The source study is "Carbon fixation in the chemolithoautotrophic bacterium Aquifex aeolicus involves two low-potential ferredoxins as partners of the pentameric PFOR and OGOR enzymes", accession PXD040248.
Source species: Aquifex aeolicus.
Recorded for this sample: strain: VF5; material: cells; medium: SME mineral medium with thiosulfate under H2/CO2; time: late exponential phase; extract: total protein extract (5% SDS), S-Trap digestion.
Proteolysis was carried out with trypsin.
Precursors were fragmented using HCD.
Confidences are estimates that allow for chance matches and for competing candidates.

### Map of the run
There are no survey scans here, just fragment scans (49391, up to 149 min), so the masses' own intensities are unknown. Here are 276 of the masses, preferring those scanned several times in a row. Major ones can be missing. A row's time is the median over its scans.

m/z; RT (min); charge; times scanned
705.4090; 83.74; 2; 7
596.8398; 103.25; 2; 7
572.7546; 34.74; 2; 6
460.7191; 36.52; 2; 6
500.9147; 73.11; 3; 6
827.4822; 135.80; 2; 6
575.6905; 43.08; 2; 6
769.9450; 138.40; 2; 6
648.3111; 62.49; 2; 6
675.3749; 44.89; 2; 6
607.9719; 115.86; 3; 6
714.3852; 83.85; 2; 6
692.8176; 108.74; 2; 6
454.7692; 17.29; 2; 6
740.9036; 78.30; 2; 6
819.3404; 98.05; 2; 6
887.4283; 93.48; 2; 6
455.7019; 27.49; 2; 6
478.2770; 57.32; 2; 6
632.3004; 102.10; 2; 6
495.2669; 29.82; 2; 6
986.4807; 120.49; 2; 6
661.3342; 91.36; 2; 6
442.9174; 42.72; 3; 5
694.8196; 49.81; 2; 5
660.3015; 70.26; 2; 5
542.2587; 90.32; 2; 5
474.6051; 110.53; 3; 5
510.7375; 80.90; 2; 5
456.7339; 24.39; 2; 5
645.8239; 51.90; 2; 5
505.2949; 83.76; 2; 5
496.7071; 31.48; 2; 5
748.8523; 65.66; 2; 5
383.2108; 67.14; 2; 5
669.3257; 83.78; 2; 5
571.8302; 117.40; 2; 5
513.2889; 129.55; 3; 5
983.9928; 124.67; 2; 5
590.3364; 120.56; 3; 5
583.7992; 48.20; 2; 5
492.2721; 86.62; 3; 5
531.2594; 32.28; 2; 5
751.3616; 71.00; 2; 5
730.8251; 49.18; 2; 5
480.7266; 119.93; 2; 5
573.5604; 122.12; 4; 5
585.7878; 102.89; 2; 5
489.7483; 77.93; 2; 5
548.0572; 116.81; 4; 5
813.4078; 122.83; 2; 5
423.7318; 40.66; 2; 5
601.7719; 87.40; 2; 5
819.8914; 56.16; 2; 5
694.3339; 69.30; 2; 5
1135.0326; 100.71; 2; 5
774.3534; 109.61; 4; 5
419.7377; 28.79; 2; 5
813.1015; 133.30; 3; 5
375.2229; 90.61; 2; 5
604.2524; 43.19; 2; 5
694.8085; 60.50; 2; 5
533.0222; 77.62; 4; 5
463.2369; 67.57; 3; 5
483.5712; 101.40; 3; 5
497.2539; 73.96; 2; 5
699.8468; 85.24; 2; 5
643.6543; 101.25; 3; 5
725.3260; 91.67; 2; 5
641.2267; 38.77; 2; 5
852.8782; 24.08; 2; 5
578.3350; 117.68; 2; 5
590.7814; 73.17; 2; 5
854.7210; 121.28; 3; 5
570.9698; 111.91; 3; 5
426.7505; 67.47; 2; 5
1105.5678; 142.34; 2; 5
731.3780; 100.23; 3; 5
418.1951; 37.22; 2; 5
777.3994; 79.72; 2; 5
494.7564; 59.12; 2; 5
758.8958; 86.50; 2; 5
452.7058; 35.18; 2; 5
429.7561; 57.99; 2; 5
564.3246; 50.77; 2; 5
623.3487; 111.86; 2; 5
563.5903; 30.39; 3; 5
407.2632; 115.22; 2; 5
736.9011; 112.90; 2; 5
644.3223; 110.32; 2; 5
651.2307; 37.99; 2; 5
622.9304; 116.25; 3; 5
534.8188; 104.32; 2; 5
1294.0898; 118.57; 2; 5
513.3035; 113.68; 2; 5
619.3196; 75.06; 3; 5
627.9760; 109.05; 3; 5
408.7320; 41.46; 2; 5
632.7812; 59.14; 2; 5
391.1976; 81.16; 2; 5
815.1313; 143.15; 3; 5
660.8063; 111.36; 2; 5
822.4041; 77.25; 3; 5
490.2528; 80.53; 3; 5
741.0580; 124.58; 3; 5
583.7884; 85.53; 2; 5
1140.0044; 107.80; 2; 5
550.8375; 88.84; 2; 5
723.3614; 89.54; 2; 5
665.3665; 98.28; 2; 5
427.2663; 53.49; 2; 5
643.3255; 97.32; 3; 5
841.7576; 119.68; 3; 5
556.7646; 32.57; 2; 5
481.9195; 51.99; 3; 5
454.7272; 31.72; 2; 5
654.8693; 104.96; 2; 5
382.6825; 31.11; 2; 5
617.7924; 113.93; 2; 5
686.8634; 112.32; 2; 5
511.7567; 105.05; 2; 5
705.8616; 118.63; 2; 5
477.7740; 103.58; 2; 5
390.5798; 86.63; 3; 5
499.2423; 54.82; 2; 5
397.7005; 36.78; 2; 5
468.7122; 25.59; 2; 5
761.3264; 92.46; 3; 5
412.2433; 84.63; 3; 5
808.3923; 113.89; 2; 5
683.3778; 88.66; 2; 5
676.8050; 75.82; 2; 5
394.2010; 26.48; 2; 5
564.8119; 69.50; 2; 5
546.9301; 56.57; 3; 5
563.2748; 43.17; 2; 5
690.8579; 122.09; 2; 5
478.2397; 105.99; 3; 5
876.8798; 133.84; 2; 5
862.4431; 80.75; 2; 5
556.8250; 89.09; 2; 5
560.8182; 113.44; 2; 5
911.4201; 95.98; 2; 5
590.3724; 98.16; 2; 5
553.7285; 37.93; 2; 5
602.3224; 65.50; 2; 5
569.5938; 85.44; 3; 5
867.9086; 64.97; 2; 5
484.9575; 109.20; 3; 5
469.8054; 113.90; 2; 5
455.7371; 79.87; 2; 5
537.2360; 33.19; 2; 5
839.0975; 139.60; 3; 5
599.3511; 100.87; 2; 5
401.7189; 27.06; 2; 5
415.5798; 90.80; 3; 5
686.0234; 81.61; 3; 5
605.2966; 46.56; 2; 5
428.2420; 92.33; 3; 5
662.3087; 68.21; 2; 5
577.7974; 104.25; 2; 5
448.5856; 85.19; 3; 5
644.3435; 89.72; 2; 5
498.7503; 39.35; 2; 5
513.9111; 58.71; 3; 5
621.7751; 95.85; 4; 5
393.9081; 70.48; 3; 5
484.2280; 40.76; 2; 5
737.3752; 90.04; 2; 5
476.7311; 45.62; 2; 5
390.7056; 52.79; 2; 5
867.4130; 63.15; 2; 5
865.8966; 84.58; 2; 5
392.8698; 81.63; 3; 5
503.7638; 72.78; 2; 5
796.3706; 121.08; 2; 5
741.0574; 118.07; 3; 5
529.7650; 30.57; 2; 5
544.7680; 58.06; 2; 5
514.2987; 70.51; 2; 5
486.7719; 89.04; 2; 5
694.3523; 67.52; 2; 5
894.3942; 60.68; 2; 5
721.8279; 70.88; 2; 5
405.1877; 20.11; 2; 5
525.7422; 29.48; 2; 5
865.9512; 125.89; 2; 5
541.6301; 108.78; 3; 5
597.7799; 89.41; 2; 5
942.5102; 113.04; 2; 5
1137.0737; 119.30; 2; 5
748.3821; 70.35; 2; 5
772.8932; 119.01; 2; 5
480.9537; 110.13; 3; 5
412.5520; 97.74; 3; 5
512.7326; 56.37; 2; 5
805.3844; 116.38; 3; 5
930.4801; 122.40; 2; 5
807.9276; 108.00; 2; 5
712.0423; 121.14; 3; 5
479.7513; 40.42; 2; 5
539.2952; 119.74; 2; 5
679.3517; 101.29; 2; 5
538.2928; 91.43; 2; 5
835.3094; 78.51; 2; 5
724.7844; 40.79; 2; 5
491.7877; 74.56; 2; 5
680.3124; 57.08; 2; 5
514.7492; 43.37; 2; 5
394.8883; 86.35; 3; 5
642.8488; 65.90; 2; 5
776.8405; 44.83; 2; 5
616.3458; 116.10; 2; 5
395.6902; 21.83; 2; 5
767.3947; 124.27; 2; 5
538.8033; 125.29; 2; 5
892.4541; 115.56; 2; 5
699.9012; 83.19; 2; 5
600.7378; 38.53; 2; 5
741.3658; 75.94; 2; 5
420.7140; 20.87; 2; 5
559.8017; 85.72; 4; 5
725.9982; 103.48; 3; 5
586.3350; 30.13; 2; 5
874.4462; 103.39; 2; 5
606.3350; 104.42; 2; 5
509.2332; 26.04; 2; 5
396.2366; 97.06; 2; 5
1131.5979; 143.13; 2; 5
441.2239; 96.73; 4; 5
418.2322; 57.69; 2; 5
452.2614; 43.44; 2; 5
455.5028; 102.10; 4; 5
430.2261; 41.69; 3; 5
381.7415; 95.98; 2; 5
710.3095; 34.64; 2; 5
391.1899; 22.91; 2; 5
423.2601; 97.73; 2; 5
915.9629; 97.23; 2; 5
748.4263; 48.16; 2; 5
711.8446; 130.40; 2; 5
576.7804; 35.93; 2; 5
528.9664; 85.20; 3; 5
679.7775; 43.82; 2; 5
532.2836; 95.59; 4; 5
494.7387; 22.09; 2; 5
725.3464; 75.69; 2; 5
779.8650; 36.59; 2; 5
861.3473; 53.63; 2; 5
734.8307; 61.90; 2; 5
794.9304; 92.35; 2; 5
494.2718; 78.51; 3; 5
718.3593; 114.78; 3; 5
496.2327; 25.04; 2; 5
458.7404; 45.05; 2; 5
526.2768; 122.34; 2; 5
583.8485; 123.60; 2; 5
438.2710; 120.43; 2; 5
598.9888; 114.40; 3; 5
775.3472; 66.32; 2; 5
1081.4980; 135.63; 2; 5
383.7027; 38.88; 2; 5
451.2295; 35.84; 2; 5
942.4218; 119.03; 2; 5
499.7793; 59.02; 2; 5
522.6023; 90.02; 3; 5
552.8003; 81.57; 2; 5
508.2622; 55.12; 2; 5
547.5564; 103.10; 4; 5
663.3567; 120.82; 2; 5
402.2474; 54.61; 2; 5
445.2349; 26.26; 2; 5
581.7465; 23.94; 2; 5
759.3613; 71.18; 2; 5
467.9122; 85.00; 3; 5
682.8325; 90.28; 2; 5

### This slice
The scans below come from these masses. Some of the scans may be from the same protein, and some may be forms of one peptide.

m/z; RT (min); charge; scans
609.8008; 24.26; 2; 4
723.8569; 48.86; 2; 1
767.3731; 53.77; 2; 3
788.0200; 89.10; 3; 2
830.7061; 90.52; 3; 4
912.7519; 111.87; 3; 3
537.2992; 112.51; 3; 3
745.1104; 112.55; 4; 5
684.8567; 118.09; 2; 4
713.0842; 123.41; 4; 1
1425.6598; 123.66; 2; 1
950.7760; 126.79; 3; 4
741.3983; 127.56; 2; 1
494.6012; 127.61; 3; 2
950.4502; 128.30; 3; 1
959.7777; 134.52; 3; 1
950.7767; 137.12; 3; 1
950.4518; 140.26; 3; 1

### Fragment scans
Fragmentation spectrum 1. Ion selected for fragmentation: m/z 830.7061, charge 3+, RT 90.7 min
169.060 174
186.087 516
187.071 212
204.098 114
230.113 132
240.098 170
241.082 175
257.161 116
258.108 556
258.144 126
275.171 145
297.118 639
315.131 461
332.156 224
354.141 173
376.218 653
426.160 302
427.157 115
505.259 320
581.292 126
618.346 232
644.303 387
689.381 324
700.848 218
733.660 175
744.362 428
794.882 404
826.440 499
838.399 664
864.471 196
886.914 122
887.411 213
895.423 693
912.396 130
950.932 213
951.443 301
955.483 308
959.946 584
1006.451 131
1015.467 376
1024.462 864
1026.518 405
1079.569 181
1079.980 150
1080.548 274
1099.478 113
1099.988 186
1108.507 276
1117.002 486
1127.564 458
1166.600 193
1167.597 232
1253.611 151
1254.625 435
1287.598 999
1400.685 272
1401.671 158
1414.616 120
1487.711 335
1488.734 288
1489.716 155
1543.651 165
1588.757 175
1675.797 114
Fragment annotation: 275.17 y2 +QK, 376.22 y3 +T, 505.26 y4 +E, 618.35 y5 +L, 689.38 y6 +A, 826.44 y7 +H, 955.48 y8 +E, 1026.52 y9 +A, 1127.56 y10 +T, 1287.60 y11 +C[Carbamidomethyl], 644.30 y11++, 1400.69 y12 +I, 700.85 y12++, 1487.71 y13 +S, 744.36 y13++, 1588.76 y14 +T, 794.88 y14++, 1675.80 y15 +S, 838.40 y15++, 895.42 y16++ +N, 959.95 y17++ +E, 1024.46 y18++ +E, 1117.00 y20++ +GQ, 258.11 b3 +GAE, 315.13 b4 +G, 257.16 y2-H2O, 258.14 y2-NH3, 886.91 y16-NH3++, 950.93 y17-H2O++, 1015.47 y18-H2O++, 1079.98 y19-NH3++, 240.10 b3-H2O, 297.12 b4-H2O, 426.16 b5-NH3, 1099.48 b21-H2O++, 230.11 a3, 169.06 internal-EG-H2O, 186.09 internal-GQ, 187.07 internal-EG, 887.41 y16-NH3++ iso1, 1099.99 b21-H2O++ iso1
Plausible peptides:
- GAEGQEENSTSIC[Carbamidomethyl]TAEHALETQK	99%

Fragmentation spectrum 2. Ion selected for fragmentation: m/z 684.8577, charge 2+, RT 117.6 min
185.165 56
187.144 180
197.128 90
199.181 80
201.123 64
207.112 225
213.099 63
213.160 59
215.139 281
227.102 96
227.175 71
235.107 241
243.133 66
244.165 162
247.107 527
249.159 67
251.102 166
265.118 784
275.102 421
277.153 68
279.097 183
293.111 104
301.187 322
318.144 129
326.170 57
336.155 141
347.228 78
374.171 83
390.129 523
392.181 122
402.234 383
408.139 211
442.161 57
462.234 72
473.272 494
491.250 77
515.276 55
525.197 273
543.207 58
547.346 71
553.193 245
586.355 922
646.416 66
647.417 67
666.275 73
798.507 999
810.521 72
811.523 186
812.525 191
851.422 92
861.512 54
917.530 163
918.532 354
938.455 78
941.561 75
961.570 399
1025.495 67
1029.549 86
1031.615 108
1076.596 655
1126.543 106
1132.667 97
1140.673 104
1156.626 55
Fragment annotation: 244.17 y2 +PK, 301.19 y3 +G, 402.23 y4 +T, 473.27 y5 +A, 586.36 y6 +I, 798.51 y8 +LV, 961.57 y9 +Y, 1076.60 y10 +D, 293.11 b2 +EY, 408.14 b3 +D, 275.10 b2-H2O, 390.13 b3-H2O, 553.19 b4-H2O, 666.28 b5-H2O, 265.12 a2, 185.17 internal-LV-CO, 213.16 internal-LV, 249.16 internal-YL-CO, 251.10 internal-YD-CO, 277.15 internal-YL, 279.10 internal-YD, 392.18 internal-DYL, 442.16 internal-YDY, 491.25 internal-DYLV
Plausible peptides:
- EYDYLVIATGPK	99%

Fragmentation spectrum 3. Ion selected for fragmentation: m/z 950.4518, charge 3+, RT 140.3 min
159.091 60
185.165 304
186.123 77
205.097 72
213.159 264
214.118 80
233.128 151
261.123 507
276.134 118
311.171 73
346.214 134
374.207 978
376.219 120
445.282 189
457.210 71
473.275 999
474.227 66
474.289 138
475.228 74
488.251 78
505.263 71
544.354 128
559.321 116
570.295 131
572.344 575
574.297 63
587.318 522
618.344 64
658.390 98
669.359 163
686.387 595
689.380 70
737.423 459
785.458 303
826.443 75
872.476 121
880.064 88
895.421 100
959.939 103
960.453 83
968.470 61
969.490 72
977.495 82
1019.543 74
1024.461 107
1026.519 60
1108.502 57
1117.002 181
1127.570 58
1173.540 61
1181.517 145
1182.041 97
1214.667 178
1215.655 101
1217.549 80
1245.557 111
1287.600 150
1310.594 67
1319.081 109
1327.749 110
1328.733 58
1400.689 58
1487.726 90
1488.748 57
Compared with scan 1, this peptide measures about 359.24 Da heavier. The peaks in common include scan 1's y10, y11, y12, y13, y16++, y17++, y18++ and y20++.
Fragment annotation: 376.22 y3 +TQK, 505.26 y4 +E, 618.34 y5 +L, 689.38 y6 +A, 826.44 y7 +H, 1026.52 y9 +AE, 1127.57 y10 +T, 1287.60 y11 +C[Carbamidomethyl], 1400.69 y12 +I, 1487.73 y13 +S, 895.42 y16++ +NST, 959.94 y17++ +E, 1024.46 y18++ +E, 1117.00 y20++ +GQ, 1181.52 y21++ +E, 1245.56 y23++ +GA, 1319.08 y24++ +F, 213.16 b2 +LV, 1108.50 y20-NH3++, 1310.59 y24-NH3++, 185.17 a2, 276.13 internal-FGA
Plausible peptides:
- LVFGAEGQEENSTSIC[Carbamidomethyl]TAEHALETQK	90%

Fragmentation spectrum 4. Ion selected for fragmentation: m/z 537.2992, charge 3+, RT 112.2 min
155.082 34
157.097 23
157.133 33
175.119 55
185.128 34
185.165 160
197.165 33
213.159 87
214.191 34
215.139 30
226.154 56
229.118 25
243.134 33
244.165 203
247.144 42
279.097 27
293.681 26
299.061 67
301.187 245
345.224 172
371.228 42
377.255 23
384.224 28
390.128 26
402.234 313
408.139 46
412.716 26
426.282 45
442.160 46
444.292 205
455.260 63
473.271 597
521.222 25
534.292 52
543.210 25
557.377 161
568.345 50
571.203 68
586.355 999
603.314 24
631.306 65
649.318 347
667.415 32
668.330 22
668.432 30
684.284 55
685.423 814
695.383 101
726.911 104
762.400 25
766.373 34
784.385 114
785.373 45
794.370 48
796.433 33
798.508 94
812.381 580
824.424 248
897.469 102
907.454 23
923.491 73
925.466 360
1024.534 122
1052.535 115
Relative to scan 2, the neutral mass is about 241.17 Da heavier. Recurring here: that scan's y2, y3, y4, y5, y6 and y8. Shifted by that mass: that scan's b2 to 534.29 (b4 here), b3 to 649.32 (b5 here).
Fragment annotation: 244.17 y2 +PK, 301.19 y3 +G, 402.23 y4 +T, 473.27 y5 +A, 586.36 y6 +I, 293.68 y6++, 685.42 y7 +V, 798.51 y8 +L, 371.23 b3 +KIE, 534.29 b4 +Y, 649.32 b5 +D, 812.38 b6 +Y, 925.47 b7 +L, 1024.53 b8 +V, 226.15 y2-H2O, 384.22 y4-H2O, 455.26 y5-H2O, 568.35 y6-H2O, 667.42 y7-H2O, 631.31 b5-H2O, 794.37 b6-H2O, 907.45 b7-H2O, 214.19 a2, 784.39 a6, 897.47 a7, 155.08 internal-GP, 157.13 internal-IA-CO, 185.13 internal-IA, 185.17 internal-LV-CO, 213.16 internal-LV, 215.14 internal-IE-CO, 243.13 internal-IE, 279.10 internal-YD, 390.13 internal-EYD-H2O, 408.14 internal-EYD, 442.16 internal-YDY, 521.22 internal-IEYD, 571.20 internal-EYDY
Plausible peptides:
- KIEYDYLVIATGPK	99%

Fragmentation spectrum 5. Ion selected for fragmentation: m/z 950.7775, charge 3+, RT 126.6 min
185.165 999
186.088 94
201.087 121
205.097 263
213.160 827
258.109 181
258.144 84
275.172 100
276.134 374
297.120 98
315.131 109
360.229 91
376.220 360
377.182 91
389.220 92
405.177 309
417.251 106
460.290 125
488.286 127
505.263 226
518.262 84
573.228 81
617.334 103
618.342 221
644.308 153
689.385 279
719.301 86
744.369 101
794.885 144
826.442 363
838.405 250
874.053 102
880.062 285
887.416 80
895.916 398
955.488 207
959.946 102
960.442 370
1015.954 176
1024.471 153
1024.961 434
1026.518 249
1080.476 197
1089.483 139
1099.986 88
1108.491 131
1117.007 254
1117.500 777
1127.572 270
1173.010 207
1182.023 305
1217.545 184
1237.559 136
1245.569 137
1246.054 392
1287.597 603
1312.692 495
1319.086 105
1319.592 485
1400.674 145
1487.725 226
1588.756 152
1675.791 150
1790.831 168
Against scan 3, this peptide measures about 0.98 Da heavier. Shared peaks include scan 3's y5, y6, y7, y9, y10, y11, y12 and y13. Shifted by that mass, divided by the ion's charge: that scan's y16++ to 895.92, y17++ to 960.44, y18++ to 1024.96, y20++ to 1117.50, y21++ to 1182.02.
Fragment annotation: 275.17 y2 +QK, 376.22 y3 +T, 505.26 y4 +E, 618.34 y5 +L, 689.39 y6 +A, 826.44 y7 +H, 955.49 y8 +E, 1026.52 y9 +A, 1127.57 y10 +T, 1287.60 y11 +C[Carbamidomethyl], 644.31 y11++, 1400.67 y12 +I, 1487.73 y13 +S, 744.37 y13++, 1588.76 y14 +T, 794.89 y14++, 1675.79 y15 +S, 838.41 y15++, 1790.83 y16 +N[Deamidated], 895.92 y16++, 960.44 y17++ +E, 1024.96 y18++ +E, 1117.50 y20++ +GQ, 1182.02 y21++ +E, 1217.55 y22++ +A, 1246.05 y23++ +G, 1319.59 y24++ +F, 880.06 y24+++, 213.16 b2 +LV, 360.23 b3 +F, 417.25 b4 +G, 488.29 b5 +A, 617.33 b6 +E, 1117.01 b21++, 258.14 y2-NH3, 887.42 y16-NH3++, 1015.95 y18-H2O++, 1080.48 y19-NH3++, 1173.01 y21-H2O++, 1108.49 b21-NH3++, 185.17 a2, 460.29 a5, 186.09 internal-GQ, 201.09 internal-AE, 205.10 internal-FG, 258.11 internal-QE, 276.13 internal-FGA, 297.12 internal-EGQ-H2O, 315.13 internal-EGQ, 405.18 internal-FGAE
Plausible peptides:
- LVFGAEGQEEN[Deamidated]STSIC[Carbamidomethyl]TAEHALETQK	98%

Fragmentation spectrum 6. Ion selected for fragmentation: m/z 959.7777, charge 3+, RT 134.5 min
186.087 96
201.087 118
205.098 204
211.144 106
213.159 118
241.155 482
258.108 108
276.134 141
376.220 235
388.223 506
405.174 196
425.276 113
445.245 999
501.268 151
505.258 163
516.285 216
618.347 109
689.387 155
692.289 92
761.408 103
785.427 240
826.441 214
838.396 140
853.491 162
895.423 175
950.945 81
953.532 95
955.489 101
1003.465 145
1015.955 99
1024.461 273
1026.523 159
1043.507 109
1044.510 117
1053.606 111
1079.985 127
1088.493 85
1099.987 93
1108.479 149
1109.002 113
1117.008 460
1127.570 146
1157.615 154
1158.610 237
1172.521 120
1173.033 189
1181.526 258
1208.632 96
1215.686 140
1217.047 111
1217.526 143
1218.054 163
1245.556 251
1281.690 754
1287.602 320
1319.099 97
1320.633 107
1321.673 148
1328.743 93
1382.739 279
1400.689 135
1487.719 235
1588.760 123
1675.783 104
Relative to scan 3, this peptide measures about 27.98 Da heavier. The peaks in common include that scan's y12, y13, y16++, y18++, y20++, y21++, y23++ and y24++.
Fragment annotation: 376.22 y3 +TQK, 505.26 y4 +E, 618.35 y5 +L, 689.39 y6 +A, 826.44 y7 +H, 955.49 y8 +E, 1026.52 y9 +A, 1127.57 y10 +T, 1287.60 y11 +C[Carbamidomethyl], 1400.69 y12 +I, 1487.72 y13 +S, 1588.76 y14 +T, 1675.78 y15 +S, 838.40 y15++, 895.42 y16++ +N, 1024.46 y18++ +EE, 1117.01 y20++ +GQ, 1181.53 y21++ +E, 1217.05 y22++ +A, 1245.56 y23++ +G, 1319.10 y24++ +F, 241.16 b2 +[Formyl]-LV, 388.22 b3 +F, 445.25 b4 +G, 516.29 b5 +A, 1088.49 b10, 950.95 y17-H2O++, 1015.96 y18-NH3++, 1079.99 y19-NH3++, 1172.52 y21-H2O++, 213.16 a2, 186.09 internal-GQ, 201.09 internal-AE, 205.10 internal-FG, 258.11 internal-QE, 276.13 internal-FGA, 405.17 internal-FGAE, 1173.03 y21-H2O++ iso1
Plausible peptides:
- [Formyl]-LVFGAEGQEENSTSIC[Carbamidomethyl]TAEHALETQK	90%

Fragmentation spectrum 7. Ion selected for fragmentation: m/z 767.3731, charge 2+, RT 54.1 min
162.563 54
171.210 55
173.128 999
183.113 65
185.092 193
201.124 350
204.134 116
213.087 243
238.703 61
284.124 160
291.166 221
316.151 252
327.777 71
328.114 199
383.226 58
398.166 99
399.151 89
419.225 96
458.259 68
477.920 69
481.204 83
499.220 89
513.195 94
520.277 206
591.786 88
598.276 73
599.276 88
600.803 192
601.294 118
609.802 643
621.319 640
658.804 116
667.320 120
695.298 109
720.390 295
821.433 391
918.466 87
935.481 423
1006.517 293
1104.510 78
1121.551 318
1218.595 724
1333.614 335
Fragment annotation: 204.13 y2 +GK, 291.17 y3 +S, 419.23 y4 +Q, 520.28 y5 +T, 621.32 y6 +T, 720.39 y7 +V, 821.43 y8 +T, 935.48 y9 +N, 1006.52 y10 +A, 1121.55 y11 +D, 1218.60 y12 +P, 609.80 y12++, 1333.61 y13 +D, 667.32 y13++, 201.12 b2 +SI, 316.15 b3 +D, 599.28 b6 +PDA, 918.47 y9-NH3, 1104.51 y11-NH3, 600.80 y12-H2O++, 601.29 y12-NH3++, 658.80 y13-NH3++, 183.11 b2-H2O, 695.30 b7-H2O, 173.13 a2, 185.09 internal-DP-CO, 213.09 internal-DP, 284.12 internal-PDA, 328.11 internal-DPD, 398.17 internal-PDAN, 399.15 internal-DPDA
Plausible peptides:
- SIDPDANTVTTQSGK	99%

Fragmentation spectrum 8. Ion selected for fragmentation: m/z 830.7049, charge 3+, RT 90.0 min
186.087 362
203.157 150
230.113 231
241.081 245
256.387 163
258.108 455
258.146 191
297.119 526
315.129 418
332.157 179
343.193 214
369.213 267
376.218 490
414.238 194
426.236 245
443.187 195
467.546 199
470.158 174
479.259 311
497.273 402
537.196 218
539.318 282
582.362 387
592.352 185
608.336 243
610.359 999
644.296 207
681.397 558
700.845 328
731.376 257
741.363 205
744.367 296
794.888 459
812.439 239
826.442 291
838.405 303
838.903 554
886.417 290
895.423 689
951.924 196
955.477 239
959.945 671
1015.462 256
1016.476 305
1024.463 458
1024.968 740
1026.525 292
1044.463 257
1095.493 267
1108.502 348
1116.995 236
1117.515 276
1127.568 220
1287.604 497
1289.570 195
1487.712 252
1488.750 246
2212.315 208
Same precursor as scan 1. Shared peaks include that scan's y13, y13++, y14++, y15++, y16++, y17++, y18++ and y20++.
Fragment annotation: 376.22 y3 +TQK, 826.44 y7, 955.48 y8 +E, 1026.53 y9 +A, 1127.57 y10 +T, 1287.60 y11 +C[Carbamidomethyl], 644.30 y11++, 700.85 y12++ +I, 1487.71 y13 +S, 744.37 y13++, 794.89 y14++ +T, 838.41 y15++ +S, 895.42 y16++ +N, 959.95 y17++ +E, 1024.46 y18++ +E, 1117.00 y20++ +GQ, 258.11 b3 +GAE, 315.13 b4 +G, 443.19 b5 +Q, 258.15 y2-NH3, 886.42 y16-H2O++, 1015.46 y18-H2O++, 1108.50 y20-NH3++, 297.12 b4-H2O, 230.11 a3, 186.09 internal-GQ, 838.90 y15++ iso1, 1024.97 y18++ iso1
Plausible peptides:
- GAEGQEENSTSIC[Carbamidomethyl]TAEHALETQK	99%

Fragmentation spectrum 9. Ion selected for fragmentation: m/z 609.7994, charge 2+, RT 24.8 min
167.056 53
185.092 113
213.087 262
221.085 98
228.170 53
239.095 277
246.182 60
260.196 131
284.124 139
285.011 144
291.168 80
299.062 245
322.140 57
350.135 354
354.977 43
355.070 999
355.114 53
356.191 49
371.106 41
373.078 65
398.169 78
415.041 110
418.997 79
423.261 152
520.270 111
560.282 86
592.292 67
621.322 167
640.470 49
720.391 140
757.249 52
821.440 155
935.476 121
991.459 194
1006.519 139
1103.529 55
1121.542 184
Relative to scan 7, the neutral mass is about 315.15 Da lighter. The peaks in common include scan 7's y3, y5, y6, y7, y8, y9, y10 and y11. Moved by the same mass: that scan's b6 to 284.12 (b3 here).
Fragment annotation: 291.17 y3 +SGK, 520.27 y5 +TQ, 621.32 y6 +T, 720.39 y7 +V, 821.44 y8 +T, 935.48 y9 +N, 1006.52 y10 +A, 1121.54 y11 +D, 213.09 b2 +PD, 284.12 b3 +A, 398.17 b4 +N, 1103.53 y11-H2O, 185.09 a2
Plausible peptides:
- PDANTVTTQSGK	99%

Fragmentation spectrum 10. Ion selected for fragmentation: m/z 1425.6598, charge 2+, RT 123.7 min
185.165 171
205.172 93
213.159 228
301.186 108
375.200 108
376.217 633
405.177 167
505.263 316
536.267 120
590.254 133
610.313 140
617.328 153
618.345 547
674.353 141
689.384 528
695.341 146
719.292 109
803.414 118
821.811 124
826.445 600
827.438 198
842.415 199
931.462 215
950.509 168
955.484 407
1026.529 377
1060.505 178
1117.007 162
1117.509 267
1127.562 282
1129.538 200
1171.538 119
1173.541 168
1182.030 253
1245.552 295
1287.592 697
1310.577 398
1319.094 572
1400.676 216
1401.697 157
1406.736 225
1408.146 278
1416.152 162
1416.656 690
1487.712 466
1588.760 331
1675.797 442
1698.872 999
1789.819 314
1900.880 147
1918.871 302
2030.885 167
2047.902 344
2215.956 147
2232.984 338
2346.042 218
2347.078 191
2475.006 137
Fragment annotation: 376.22 y3 +TQK, 505.26 y4 +E, 618.35 y5 +L, 689.38 y6 +A, 826.45 y7 +H, 955.48 y8 +E, 1026.53 y9 +A, 1127.56 y10 +T, 1287.59 y11 +C[Carbamidomethyl], 1400.68 y12 +I, 1487.71 y13 +S, 1588.76 y14 +T, 1675.80 y15 +S, 1789.82 y16 +N, 1918.87 y17 +E, 2047.90 y18 +E, 2232.98 y20 +GQ, 1117.01 y20++, 1245.55 y23++ +GAE, 1319.09 y24++ +F, 213.16 b2 +LV, 617.33 b6, 674.35 b7 +G, 931.46 b9 +QE, 1060.51 b10 +E, 1900.88 y17-H2O, 2030.89 y18-NH3, 2215.96 y20-NH3, 1310.58 y24-NH3++, 185.17 a2, 1416.15 parent-H2O++, 1416.66 parent-NH3++, 375.20 internal-VFGA, 405.18 internal-FGAE, 1117.51 y20++ iso1
Plausible peptides:
- LVFGAEGQEENSTSIC[Carbamidomethyl]TAEHALETQK picked at isotope +1	90%

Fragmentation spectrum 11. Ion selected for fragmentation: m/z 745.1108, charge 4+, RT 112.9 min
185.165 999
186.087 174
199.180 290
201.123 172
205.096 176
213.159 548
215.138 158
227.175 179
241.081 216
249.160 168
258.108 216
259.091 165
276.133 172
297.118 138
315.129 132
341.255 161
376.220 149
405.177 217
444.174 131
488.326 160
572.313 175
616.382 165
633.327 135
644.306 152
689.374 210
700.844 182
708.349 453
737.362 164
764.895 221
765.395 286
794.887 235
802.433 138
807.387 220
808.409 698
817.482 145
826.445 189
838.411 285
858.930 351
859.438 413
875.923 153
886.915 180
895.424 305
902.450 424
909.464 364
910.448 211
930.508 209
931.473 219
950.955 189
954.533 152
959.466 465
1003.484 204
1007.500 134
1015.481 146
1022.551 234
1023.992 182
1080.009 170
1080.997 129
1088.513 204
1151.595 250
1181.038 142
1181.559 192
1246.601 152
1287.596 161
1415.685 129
Relative to scan 3, the neutral mass is about 128.08 Da heavier. Recurring here: that scan's b2. Shifted by that mass, divided by the ion's charge: that scan's y7 to 954.53 (y8 here), y11 to 1415.69 (y12 here), y16++ to 959.47 (y17++ here), y17++ to 1023.99 (y18++ here), y18++ to 1088.51 (y19++ here).
Fragment annotation: 817.48 y7, 954.53 y8 +H, 1415.69 y12, 708.35 y12++, 764.90 y13++ +I, 808.41 y14++ +S, 858.93 y15++ +T, 902.45 y16++ +S, 959.47 y17++ +N, 1023.99 y18++ +E, 1088.51 y19++ +E, 1181.04 y21++ +GQ, 213.16 b2 +LV, 950.96 y17-NH3++, 1015.48 y18-NH3++, 1080.01 y19-NH3++, 185.17 a2, 258.11 internal-GAE, 276.13 internal-FGA, 297.12 internal-EGQ-H2O, 315.13 internal-EGQ, 405.18 internal-FGAE, 444.17 internal-EGQE, 765.40 y13++ iso1, 859.44 y15++ iso1
Plausible peptides:
- LVFGAEGQEENSTSIC[Carbamidomethyl]TAEHALETQKK	90%

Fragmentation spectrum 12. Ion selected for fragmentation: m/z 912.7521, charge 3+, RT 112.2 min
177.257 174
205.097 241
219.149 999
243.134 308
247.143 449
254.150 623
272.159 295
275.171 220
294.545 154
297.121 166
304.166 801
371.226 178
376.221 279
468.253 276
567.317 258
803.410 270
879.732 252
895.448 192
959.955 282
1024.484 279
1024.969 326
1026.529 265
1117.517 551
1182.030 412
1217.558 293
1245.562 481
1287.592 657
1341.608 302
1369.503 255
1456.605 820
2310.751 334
Compared with scan 3, this peptide measures about 113.10 Da lighter. The peaks in common include that scan's y3, y9, y11, y17++, y18++ and y23++.
Fragment annotation: 275.17 y2 +QK, 376.22 y3 +T, 1026.53 y9, 1287.59 y11 +C[Carbamidomethyl]T, 959.96 y17++, 1024.48 y18++ +E, 1245.56 y23++, 879.73 y24+++ +F, 247.14 b2 +VF, 304.17 b3 +G, 219.15 a2, 205.10 internal-FG, 243.13 internal-LE
Plausible peptides:
- VFGAEGQEENSTSIC[Carbamidomethyl]TAEHALETQK	90%

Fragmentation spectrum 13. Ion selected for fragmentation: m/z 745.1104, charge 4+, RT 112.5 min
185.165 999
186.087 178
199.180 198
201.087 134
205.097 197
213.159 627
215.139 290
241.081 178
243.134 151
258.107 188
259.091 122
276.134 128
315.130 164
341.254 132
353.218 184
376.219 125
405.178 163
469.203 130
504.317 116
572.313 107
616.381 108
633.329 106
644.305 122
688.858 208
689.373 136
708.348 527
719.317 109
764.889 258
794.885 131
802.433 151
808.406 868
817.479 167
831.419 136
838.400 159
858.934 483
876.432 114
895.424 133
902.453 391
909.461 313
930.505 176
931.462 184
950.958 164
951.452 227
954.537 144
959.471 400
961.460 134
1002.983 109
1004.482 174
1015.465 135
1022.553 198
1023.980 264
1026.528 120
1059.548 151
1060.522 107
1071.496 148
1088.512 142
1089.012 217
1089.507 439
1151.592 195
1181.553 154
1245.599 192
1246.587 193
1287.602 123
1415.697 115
Same precursor as scan 11 and at about the same time. Recurring here: that scan's y12++, y13++, y14++, y15++, y16++, y17++, y18++ and y19++.
Fragment annotation: 504.32 y4, 817.48 y7 +ALE, 954.54 y8 +H, 1415.70 y12, 708.35 y12++, 764.89 y13++ +I, 808.41 y14++ +S, 858.93 y15++ +T, 902.45 y16++ +S, 959.47 y17++ +N, 1023.98 y18++ +E, 1088.51 y19++ +E, 1245.60 y22++ +EGQ, 213.16 b2 +LV, 931.46 b9, 950.96 y17-NH3++, 1015.47 y18-NH3++, 185.17 a2, 186.09 internal-GQ, 201.09 internal-AE, 205.10 internal-FG, 215.14 internal-LE-CO, 241.08 internal-EE-H2O, 243.13 internal-LE, 258.11 internal-QE, 259.09 internal-EE, 276.13 internal-FGA, 315.13 internal-EGQ, 405.18 internal-FGAE, 951.45 y17-NH3++ iso1, 1089.01 y19++ iso1, 1089.51 y19++ iso2
Plausible peptides:
- LVFGAEGQEENSTSIC[Carbamidomethyl]TAEHALETQKK	99%

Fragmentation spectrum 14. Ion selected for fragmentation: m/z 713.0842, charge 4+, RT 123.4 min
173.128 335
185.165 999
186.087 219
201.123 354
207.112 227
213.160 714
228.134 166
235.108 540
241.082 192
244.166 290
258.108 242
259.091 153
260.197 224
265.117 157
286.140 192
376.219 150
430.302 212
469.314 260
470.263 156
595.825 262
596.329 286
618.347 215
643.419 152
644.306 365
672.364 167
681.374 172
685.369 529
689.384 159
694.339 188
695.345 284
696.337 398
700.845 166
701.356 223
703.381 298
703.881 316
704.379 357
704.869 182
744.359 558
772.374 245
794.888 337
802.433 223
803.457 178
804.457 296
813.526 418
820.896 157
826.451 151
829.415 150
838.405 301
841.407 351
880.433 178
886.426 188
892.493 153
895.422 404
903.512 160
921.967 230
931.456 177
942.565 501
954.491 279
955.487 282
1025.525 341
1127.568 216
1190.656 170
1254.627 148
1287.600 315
The same neutral mass as scan 3, at another charge, but 17 min earlier. Recurring here: scan 3's b2, y3, y5, y6, y7, y10, y11 and y16++.
Fragment annotation: 376.22 y3 +TQK, 618.35 y5 +LE, 689.38 y6 +A, 826.45 y7 +H, 955.49 y8 +E, 1127.57 y10 +TA, 1287.60 y11 +C[Carbamidomethyl], 644.31 y11++, 700.85 y12++ +I, 744.36 y13++ +S, 794.89 y14++ +T, 838.41 y15++ +S, 895.42 y16++ +N, 213.16 b2 +LV, 931.46 b9, 672.36 y6-NH3, 886.43 y16-H2O++, 185.17 a2, 258.11 internal-GAE
Plausible peptides:
- LVFGAEGQEENSTSIC[Carbamidomethyl]TAEHALETQK	99%
Probably co-isolated: GIDIALFSAGGSTSK (2+, m/z 712.38): 286.14 b3, 470.26 b5, 694.34 y8, 841.41 y9, 954.49 y10, 1025.53 y11

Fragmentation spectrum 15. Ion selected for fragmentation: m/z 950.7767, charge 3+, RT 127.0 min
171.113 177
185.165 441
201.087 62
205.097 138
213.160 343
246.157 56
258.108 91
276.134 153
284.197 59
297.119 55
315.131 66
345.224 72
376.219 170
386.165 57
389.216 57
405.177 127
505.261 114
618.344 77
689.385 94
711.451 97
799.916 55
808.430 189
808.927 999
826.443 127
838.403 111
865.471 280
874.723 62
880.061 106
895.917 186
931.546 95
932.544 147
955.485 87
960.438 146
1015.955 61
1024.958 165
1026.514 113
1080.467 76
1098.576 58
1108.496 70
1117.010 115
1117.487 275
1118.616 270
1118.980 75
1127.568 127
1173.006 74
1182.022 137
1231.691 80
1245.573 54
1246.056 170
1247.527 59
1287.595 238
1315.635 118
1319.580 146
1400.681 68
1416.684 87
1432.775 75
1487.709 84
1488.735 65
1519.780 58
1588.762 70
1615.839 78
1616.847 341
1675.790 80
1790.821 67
The same precursor as scan 5 and at about the same time. The peaks in common include scan 5's y16++, y17++, y18++, y20++, y21++, y23++, y24++ and y24+++.
Fragment annotation: 376.22 y3 +TQK, 505.26 y4 +E, 618.34 y5 +L, 689.39 y6 +A, 826.44 y7 +H, 955.49 y8 +E, 1026.51 y9 +A, 1127.57 y10 +T, 1287.60 y11 +C[Carbamidomethyl], 1400.68 y12 +I, 1487.71 y13 +S, 1588.76 y14 +T, 1675.79 y15 +S, 838.40 y15++, 1790.82 y16 +N[Deamidated], 895.92 y16++, 960.44 y17++ +E, 1024.96 y18++ +E, 1117.49 y20++ +GQ, 1182.02 y21++ +E, 1246.06 y23++ +GA, 1319.58 y24++ +F, 880.06 y24+++, 213.16 b2 +LV, 808.43 y7-H2O, 1015.96 y18-H2O++, 1080.47 y19-NH3++, 1173.01 y21-H2O++, 185.17 a2, 201.09 internal-AE, 205.10 internal-FG, 258.11 internal-QE, 276.13 internal-FGA, 297.12 internal-EGQ-H2O, 315.13 internal-EGQ, 386.17 internal-AEGQ, 405.18 internal-FGAE
Plausible peptides:
- LVFGAEGQEEN[Deamidated]STSIC[Carbamidomethyl]TAEHALETQK	99%

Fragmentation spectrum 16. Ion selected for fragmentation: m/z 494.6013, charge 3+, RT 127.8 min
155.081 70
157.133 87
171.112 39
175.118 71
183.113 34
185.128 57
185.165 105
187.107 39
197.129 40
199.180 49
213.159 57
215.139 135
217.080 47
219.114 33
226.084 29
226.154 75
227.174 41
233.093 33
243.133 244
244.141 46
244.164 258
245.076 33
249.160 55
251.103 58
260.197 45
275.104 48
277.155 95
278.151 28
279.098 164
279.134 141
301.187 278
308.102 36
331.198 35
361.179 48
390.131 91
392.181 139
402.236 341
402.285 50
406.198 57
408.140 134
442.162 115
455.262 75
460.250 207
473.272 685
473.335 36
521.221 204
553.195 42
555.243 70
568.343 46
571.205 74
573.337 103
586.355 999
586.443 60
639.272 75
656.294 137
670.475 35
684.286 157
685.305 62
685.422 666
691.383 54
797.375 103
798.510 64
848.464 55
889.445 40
Relative to scan 2, this peptide measures about 113.08 Da heavier. Shared peaks include that scan's y2, y3, y4, y5, y6 and y8. Shifted by that mass: scan 2's b2 to 406.20 (b3 here), b3 to 521.22 (b4 here).
Fragment annotation: 244.16 y2 +PK, 301.19 y3 +G, 402.24 y4 +T, 473.27 y5 +A, 586.36 y6 +I, 685.42 y7 +V, 798.51 y8 +L, 243.13 b2 +IE, 406.20 b3 +Y, 521.22 b4 +D, 684.29 b5 +Y, 797.38 b6 +L, 226.15 y2-H2O, 455.26 y5-H2O, 568.34 y6-H2O, 215.14 a2, 656.29 a5, 155.08 internal-GP, 157.13 internal-IA-CO, 185.13 internal-IA, 185.17 internal-LV-CO, 213.16 internal-LV, 249.16 internal-YL-CO, 251.10 internal-YD-CO, 277.16 internal-YL, 279.10 internal-YD, 390.13 internal-EYD-H2O, 392.18 internal-DYL, 408.14 internal-EYD, 442.16 internal-YDY, 555.24 internal-YDYL, 571.21 internal-EYDY
Plausible peptides:
- IEYDYLVIATGPK	99%

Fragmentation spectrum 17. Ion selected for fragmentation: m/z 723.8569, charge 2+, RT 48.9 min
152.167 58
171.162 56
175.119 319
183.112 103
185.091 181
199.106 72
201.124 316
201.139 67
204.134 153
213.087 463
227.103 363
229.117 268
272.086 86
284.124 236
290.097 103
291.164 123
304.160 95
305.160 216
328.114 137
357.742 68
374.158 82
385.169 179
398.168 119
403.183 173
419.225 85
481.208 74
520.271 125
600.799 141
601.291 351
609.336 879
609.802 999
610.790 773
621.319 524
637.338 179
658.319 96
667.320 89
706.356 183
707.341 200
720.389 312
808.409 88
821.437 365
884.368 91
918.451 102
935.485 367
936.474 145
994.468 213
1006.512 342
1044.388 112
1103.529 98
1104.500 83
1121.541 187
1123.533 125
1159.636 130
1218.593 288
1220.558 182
Against scan 7, this peptide measures about 87.03 Da lighter. Recurring here: scan 7's y7, y8, y9, y10, y11, y12, y12++ and y13++. Shifted by that mass: scan 7's b3 to 229.12 (b2 here).
Fragment annotation: 204.13 y2 +GK, 291.16 y3 +S, 419.23 y4 +Q, 520.27 y5 +T, 621.32 y6 +T, 720.39 y7 +V, 821.44 y8 +T, 935.49 y9 +N, 1006.51 y10 +A, 1121.54 y11 +D, 1218.59 y12 +P, 609.80 y12++, 667.32 y13++ +D, 229.12 b2 +ID, 918.45 y9-NH3, 1103.53 y11-H2O, 600.80 y12-H2O++, 601.29 y12-NH3++, 201.12 a2, 185.09 internal-DP-CO, 213.09 internal-DP, 284.12 internal-PDA, 328.11 internal-DPD, 398.17 internal-PDAN
Plausible peptides:
- IDPDANTVTTQSGK	99%

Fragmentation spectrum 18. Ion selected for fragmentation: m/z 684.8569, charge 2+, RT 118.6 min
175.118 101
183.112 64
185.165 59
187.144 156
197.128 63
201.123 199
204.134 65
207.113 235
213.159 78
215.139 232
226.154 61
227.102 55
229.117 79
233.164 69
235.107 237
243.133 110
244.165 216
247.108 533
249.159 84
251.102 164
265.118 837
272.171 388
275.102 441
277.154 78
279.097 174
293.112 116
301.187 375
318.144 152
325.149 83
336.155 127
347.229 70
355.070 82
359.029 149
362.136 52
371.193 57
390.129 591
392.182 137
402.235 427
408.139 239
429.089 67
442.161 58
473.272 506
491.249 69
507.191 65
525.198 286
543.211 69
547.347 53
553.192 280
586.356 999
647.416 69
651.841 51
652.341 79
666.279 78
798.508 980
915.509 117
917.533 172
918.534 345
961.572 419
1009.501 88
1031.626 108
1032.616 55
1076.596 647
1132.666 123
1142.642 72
The same precursor as scan 2. The peaks in common include scan 2's y2, y3, y4, y5, y6, y8, y9 and y10.
Fragment annotation: 244.17 y2 +PK, 301.19 y3 +G, 402.24 y4 +T, 473.27 y5 +A, 586.36 y6 +I, 798.51 y8 +LV, 961.57 y9 +Y, 1076.60 y10 +D, 293.11 b2 +EY, 408.14 b3 +D, 226.15 y2-H2O, 275.10 b2-H2O, 390.13 b3-H2O, 553.19 b4-H2O, 666.28 b5-H2O, 265.12 a2, 185.17 internal-LV-CO, 213.16 internal-LV, 249.16 internal-YL-CO, 251.10 internal-YD-CO, 277.15 internal-YL, 279.10 internal-YD, 392.18 internal-DYL, 442.16 internal-YDY, 491.25 internal-DYLV
Plausible peptides:
- EYDYLVIATGPK	99%

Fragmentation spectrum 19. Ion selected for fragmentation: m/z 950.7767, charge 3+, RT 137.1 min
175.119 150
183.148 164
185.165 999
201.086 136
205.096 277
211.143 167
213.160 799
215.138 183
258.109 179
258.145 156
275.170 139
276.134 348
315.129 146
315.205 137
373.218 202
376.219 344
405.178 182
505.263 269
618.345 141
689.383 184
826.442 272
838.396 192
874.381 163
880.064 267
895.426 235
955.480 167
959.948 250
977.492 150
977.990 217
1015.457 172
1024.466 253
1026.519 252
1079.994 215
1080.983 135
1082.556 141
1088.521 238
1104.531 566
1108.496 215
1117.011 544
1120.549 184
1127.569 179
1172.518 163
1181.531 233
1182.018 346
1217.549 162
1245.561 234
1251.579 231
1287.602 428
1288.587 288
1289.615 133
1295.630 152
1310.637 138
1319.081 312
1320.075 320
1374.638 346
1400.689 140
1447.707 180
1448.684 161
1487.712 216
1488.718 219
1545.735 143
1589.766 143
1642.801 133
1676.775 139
Fragment annotation: 275.17 y2 +QK, 376.22 y3 +T, 505.26 y4 +E, 618.35 y5 +L, 689.38 y6 +A, 826.44 y7 +H, 955.48 y8 +E, 1026.52 y9 +A, 1127.57 y10 +T, 1287.60 y11 +C[Carbamidomethyl], 1400.69 y12 +I, 1487.71 y13 +S, 838.40 y15++ +ST, 895.43 y16++ +N, 959.95 y17++ +E, 1024.47 y18++ +E, 1117.01 y20++ +GQ, 1181.53 y21++ +E, 1245.56 y23++ +GA, 1319.08 y24++ +F, 213.16 b2 +LV, 1080.98 b20++, 258.15 y2-NH3, 1015.46 y18-H2O++, 1079.99 y19-NH3++, 1108.50 y20-NH3++, 1172.52 y21-H2O++, 1545.74 b15-NH3, 185.17 a2, 201.09 internal-AE, 205.10 internal-FG, 258.11 internal-QE, 276.13 internal-FGA, 315.13 internal-EGQ, 405.18 internal-FGAE, 1488.72 y13 iso1
Plausible peptides:
- LVFGAEGQEENSTSIC[Carbamidomethyl]TAEHALETQK picked at isotope +1	85%

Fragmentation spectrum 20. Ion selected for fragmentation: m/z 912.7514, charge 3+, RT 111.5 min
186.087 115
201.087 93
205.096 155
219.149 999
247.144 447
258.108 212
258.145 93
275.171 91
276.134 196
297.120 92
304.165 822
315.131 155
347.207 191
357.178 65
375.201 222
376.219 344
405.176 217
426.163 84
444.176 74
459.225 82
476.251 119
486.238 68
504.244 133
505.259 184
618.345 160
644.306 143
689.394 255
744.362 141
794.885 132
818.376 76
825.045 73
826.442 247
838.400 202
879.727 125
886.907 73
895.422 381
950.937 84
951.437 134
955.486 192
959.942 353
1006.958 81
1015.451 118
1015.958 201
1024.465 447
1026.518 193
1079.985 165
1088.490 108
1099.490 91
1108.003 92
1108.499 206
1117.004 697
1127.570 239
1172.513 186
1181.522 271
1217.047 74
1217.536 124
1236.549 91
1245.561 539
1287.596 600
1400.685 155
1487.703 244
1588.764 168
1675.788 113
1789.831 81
The same precursor as scan 12. The peaks in common include that scan's y2, y3, y9, y11, y17++, y18++, y23++ and y24+++.
Fragment annotation: 275.17 y2 +QK, 376.22 y3 +T, 505.26 y4 +E, 618.35 y5 +L, 826.44 y7 +HA, 955.49 y8 +E, 1026.52 y9 +A, 1127.57 y10 +T, 1287.60 y11 +C[Carbamidomethyl], 644.31 y11++, 1400.69 y12 +I, 1487.70 y13 +S, 744.36 y13++, 1588.76 y14 +T, 794.89 y14++, 1675.79 y15 +S, 838.40 y15++, 1789.83 y16 +N, 895.42 y16++, 959.94 y17++ +E, 1024.47 y18++ +E, 1088.49 y19++ +Q, 1117.00 y20++ +G, 1181.52 y21++ +E, 1217.05 y22++ +A, 1245.56 y23++ +G, 879.73 y24+++ +F, 247.14 b2 +VF, 304.17 b3 +G, 375.20 b4 +A, 504.24 b5 +E, 818.38 b8 +GQE, 258.15 y2-NH3, 886.91 y16-NH3++, 950.94 y17-H2O++, 951.44 y17-NH3++, 1015.96 y18-NH3++, 1079.99 y19-NH3++, 1108.50 y20-NH3++, 1236.55 y23-H2O++, 486.24 b5-H2O, 1172.51 b22-NH3++, 219.15 a2, 347.21 a4, 476.25 a5, 186.09 internal-GQ, 201.09 internal-AE, 205.10 internal-FG, 258.11 internal-QE, 276.13 internal-FGA, 297.12 internal-EGQ-H2O, 315.13 internal-EGQ, 405.18 internal-FGAE
Plausible peptides:
- VFGAEGQEENSTSIC[Carbamidomethyl]TAEHALETQK	99%

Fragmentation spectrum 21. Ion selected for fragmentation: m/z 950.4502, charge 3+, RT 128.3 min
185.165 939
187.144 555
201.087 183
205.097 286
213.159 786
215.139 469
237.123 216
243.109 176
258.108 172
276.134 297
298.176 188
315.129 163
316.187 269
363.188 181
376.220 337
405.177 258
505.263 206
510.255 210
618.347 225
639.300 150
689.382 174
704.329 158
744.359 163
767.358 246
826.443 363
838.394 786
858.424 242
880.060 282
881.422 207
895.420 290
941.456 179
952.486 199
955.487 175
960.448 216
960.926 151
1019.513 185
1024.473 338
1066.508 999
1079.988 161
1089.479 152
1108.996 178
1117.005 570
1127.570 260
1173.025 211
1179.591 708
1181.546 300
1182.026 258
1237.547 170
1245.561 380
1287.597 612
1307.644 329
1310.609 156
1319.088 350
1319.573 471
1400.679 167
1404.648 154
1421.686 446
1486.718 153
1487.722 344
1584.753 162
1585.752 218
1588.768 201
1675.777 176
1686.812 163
The same precursor as scan 3, but 12 min earlier. Recurring here: scan 3's y11, y12, y13, y16++, y18++, y20++, y23++ and y24++.
Fragment annotation: 376.22 y3 +TQK, 505.26 y4 +E, 618.35 y5 +L, 689.38 y6 +A, 826.44 y7 +H, 955.49 y8 +E, 1127.57 y10 +TA, 1287.60 y11 +C[Carbamidomethyl], 1400.68 y12 +I, 1487.72 y13 +S, 744.36 y13++, 1588.77 y14 +T, 1675.78 y15 +S, 838.39 y15++, 895.42 y16++ +N, 1024.47 y18++ +EE, 1117.01 y20++ +GQ, 1181.55 y21++ +E, 1245.56 y23++ +GA, 1319.09 y24++ +F, 213.16 b2 +LV, 1173.03 b22++, 1237.55 b23++ +E, 1079.99 y19-NH3++, 185.17 a2, 201.09 internal-AE, 205.10 internal-FG, 258.11 internal-QE, 276.13 internal-FGA, 315.13 internal-EGQ, 405.18 internal-FGAE
Plausible peptides:
- LVFGAEGQEENSTSIC[Carbamidomethyl]TAEHALETQK	99%

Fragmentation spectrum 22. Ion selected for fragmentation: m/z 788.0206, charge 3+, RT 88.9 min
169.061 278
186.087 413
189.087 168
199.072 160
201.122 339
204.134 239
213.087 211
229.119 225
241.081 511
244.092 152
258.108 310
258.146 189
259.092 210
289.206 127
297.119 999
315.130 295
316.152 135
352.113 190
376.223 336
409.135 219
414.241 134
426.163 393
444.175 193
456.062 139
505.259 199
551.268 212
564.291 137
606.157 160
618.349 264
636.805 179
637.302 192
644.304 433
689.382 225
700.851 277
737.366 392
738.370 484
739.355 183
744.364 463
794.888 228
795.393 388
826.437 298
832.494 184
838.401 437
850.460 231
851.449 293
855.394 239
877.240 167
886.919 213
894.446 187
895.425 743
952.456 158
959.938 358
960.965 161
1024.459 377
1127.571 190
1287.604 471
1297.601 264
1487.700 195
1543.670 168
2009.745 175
Relative to scan 8, this peptide measures about 128.05 Da lighter. Shared peaks include scan 8's y12++, y13, y13++, y14++, y15++, y16++, y17++ and y18++. Shifted by that mass: that scan's b5 to 315.13 (b3 here).
Fragment annotation: 376.22 y3 +TQK, 505.26 y4 +E, 618.35 y5 +L, 689.38 y6 +A, 826.44 y7 +H, 1127.57 y10 +TAE, 564.29 y10++, 1287.60 y11 +C[Carbamidomethyl], 644.30 y11++, 700.85 y12++ +I, 1487.70 y13 +S, 744.36 y13++, 794.89 y14++ +T, 838.40 y15++ +S, 895.43 y16++ +N, 959.94 y17++ +E, 1024.46 y18++ +E, 315.13 b3 +EGQ, 444.18 b4 +E, 258.15 y2-NH3, 886.92 y16-NH3++, 169.06 b2-H2O, 297.12 b3-H2O, 426.16 b4-H2O, 186.09 internal-GQ, 189.09 internal-ST, 201.12 internal-SI, 241.08 internal-EE-H2O, 244.09 internal-EN, 258.11 internal-QE, 259.09 internal-EE, 795.39 y14++ iso1
Plausible peptides:
- EGQEENSTSIC[Carbamidomethyl]TAEHALETQK	99%

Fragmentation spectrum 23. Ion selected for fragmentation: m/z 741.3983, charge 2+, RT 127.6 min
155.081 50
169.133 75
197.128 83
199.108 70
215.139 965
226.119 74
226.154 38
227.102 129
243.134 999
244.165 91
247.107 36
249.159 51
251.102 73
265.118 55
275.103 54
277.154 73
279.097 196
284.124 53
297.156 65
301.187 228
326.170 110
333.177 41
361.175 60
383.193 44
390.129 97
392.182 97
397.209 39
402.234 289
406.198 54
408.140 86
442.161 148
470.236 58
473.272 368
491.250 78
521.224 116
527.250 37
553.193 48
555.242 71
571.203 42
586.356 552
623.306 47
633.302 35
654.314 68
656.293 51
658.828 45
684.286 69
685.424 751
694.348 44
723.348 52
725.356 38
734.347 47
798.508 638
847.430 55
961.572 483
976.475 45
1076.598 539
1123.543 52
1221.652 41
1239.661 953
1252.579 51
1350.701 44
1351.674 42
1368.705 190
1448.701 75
Same neutral mass as scan 16, at another charge and at about the same time. Recurring here: that scan's b5, y2, y3, y4, y5, y6, y7 and y8.
Fragment annotation: 244.17 y2 +PK, 301.19 y3 +G, 402.23 y4 +T, 473.27 y5 +A, 586.36 y6 +I, 685.42 y7 +V, 798.51 y8 +L, 961.57 y9 +Y, 1076.60 y10 +D, 1239.66 y11 +Y, 1368.71 y12 +E, 243.13 b2 +IE, 406.20 b3 +Y, 521.22 b4 +D, 684.29 b5 +Y, 226.15 y2-H2O, 1221.65 y11-H2O, 1350.70 y12-H2O, 1351.67 y12-NH3, 215.14 a2, 656.29 a5, 155.08 internal-GP, 249.16 internal-YL-CO, 251.10 internal-YD-CO, 277.15 internal-YL, 279.10 internal-YD, 390.13 internal-EYD-H2O, 392.18 internal-DYL, 408.14 internal-EYD, 442.16 internal-YDY, 491.25 internal-DYLV, 555.24 internal-YDYL, 571.20 internal-EYDY
Plausible peptides:
- IEYDYLVIATGPK	99%

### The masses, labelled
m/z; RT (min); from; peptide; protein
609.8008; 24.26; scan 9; PDANTVTTQSGK; sqr
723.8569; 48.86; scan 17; IDPDANTVTTQSGK; sqr
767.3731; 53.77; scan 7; SIDPDANTVTTQSGK; sqr
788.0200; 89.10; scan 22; EGQEENSTSIC[Carbamidomethyl]TAEHALETQK; sqr
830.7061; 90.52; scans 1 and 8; GAEGQEENSTSIC[Carbamidomethyl]TAEHALETQK; sqr
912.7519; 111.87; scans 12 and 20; VFGAEGQEENSTSIC[Carbamidomethyl]TAEHALETQK; sqr
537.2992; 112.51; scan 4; KIEYDYLVIATGPK; sqr
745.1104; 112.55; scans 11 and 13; LVFGAEGQEENSTSIC[Carbamidomethyl]TAEHALETQKK; sqr
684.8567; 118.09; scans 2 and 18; EYDYLVIATGPK; sqr
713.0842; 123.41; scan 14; LVFGAEGQEENSTSIC[Carbamidomethyl]TAEHALETQK; sqr
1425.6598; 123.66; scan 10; LVFGAEGQEENSTSIC[Carbamidomethyl]TAEHALETQK picked at isotope +1; sqr
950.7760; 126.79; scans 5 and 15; LVFGAEGQEEN[Deamidated]STSIC[Carbamidomethyl]TAEHALETQK; sqr
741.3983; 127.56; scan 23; IEYDYLVIATGPK; sqr
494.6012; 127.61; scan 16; IEYDYLVIATGPK; sqr
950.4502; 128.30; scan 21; LVFGAEGQEENSTSIC[Carbamidomethyl]TAEHALETQK; sqr
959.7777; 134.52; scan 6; [Formyl]-LVFGAEGQEENSTSIC[Carbamidomethyl]TAEHALETQK; sqr
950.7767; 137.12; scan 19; LVFGAEGQEENSTSIC[Carbamidomethyl]TAEHALETQK picked at isotope +1; sqr
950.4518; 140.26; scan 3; LVFGAEGQEENSTSIC[Carbamidomethyl]TAEHALETQK; sqr

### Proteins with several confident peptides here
- Scans 1, 2, 3, 4, 5, 6, 7, 8, 9, 10, 11, 12, 13, 14, 15, 16, 17, 18, 19, 20, 21, 22 and 23: 11 peptides of Sulfide-quinone reductase (sqr, O67931). These scans cover residues 80-135 of its 430 residues.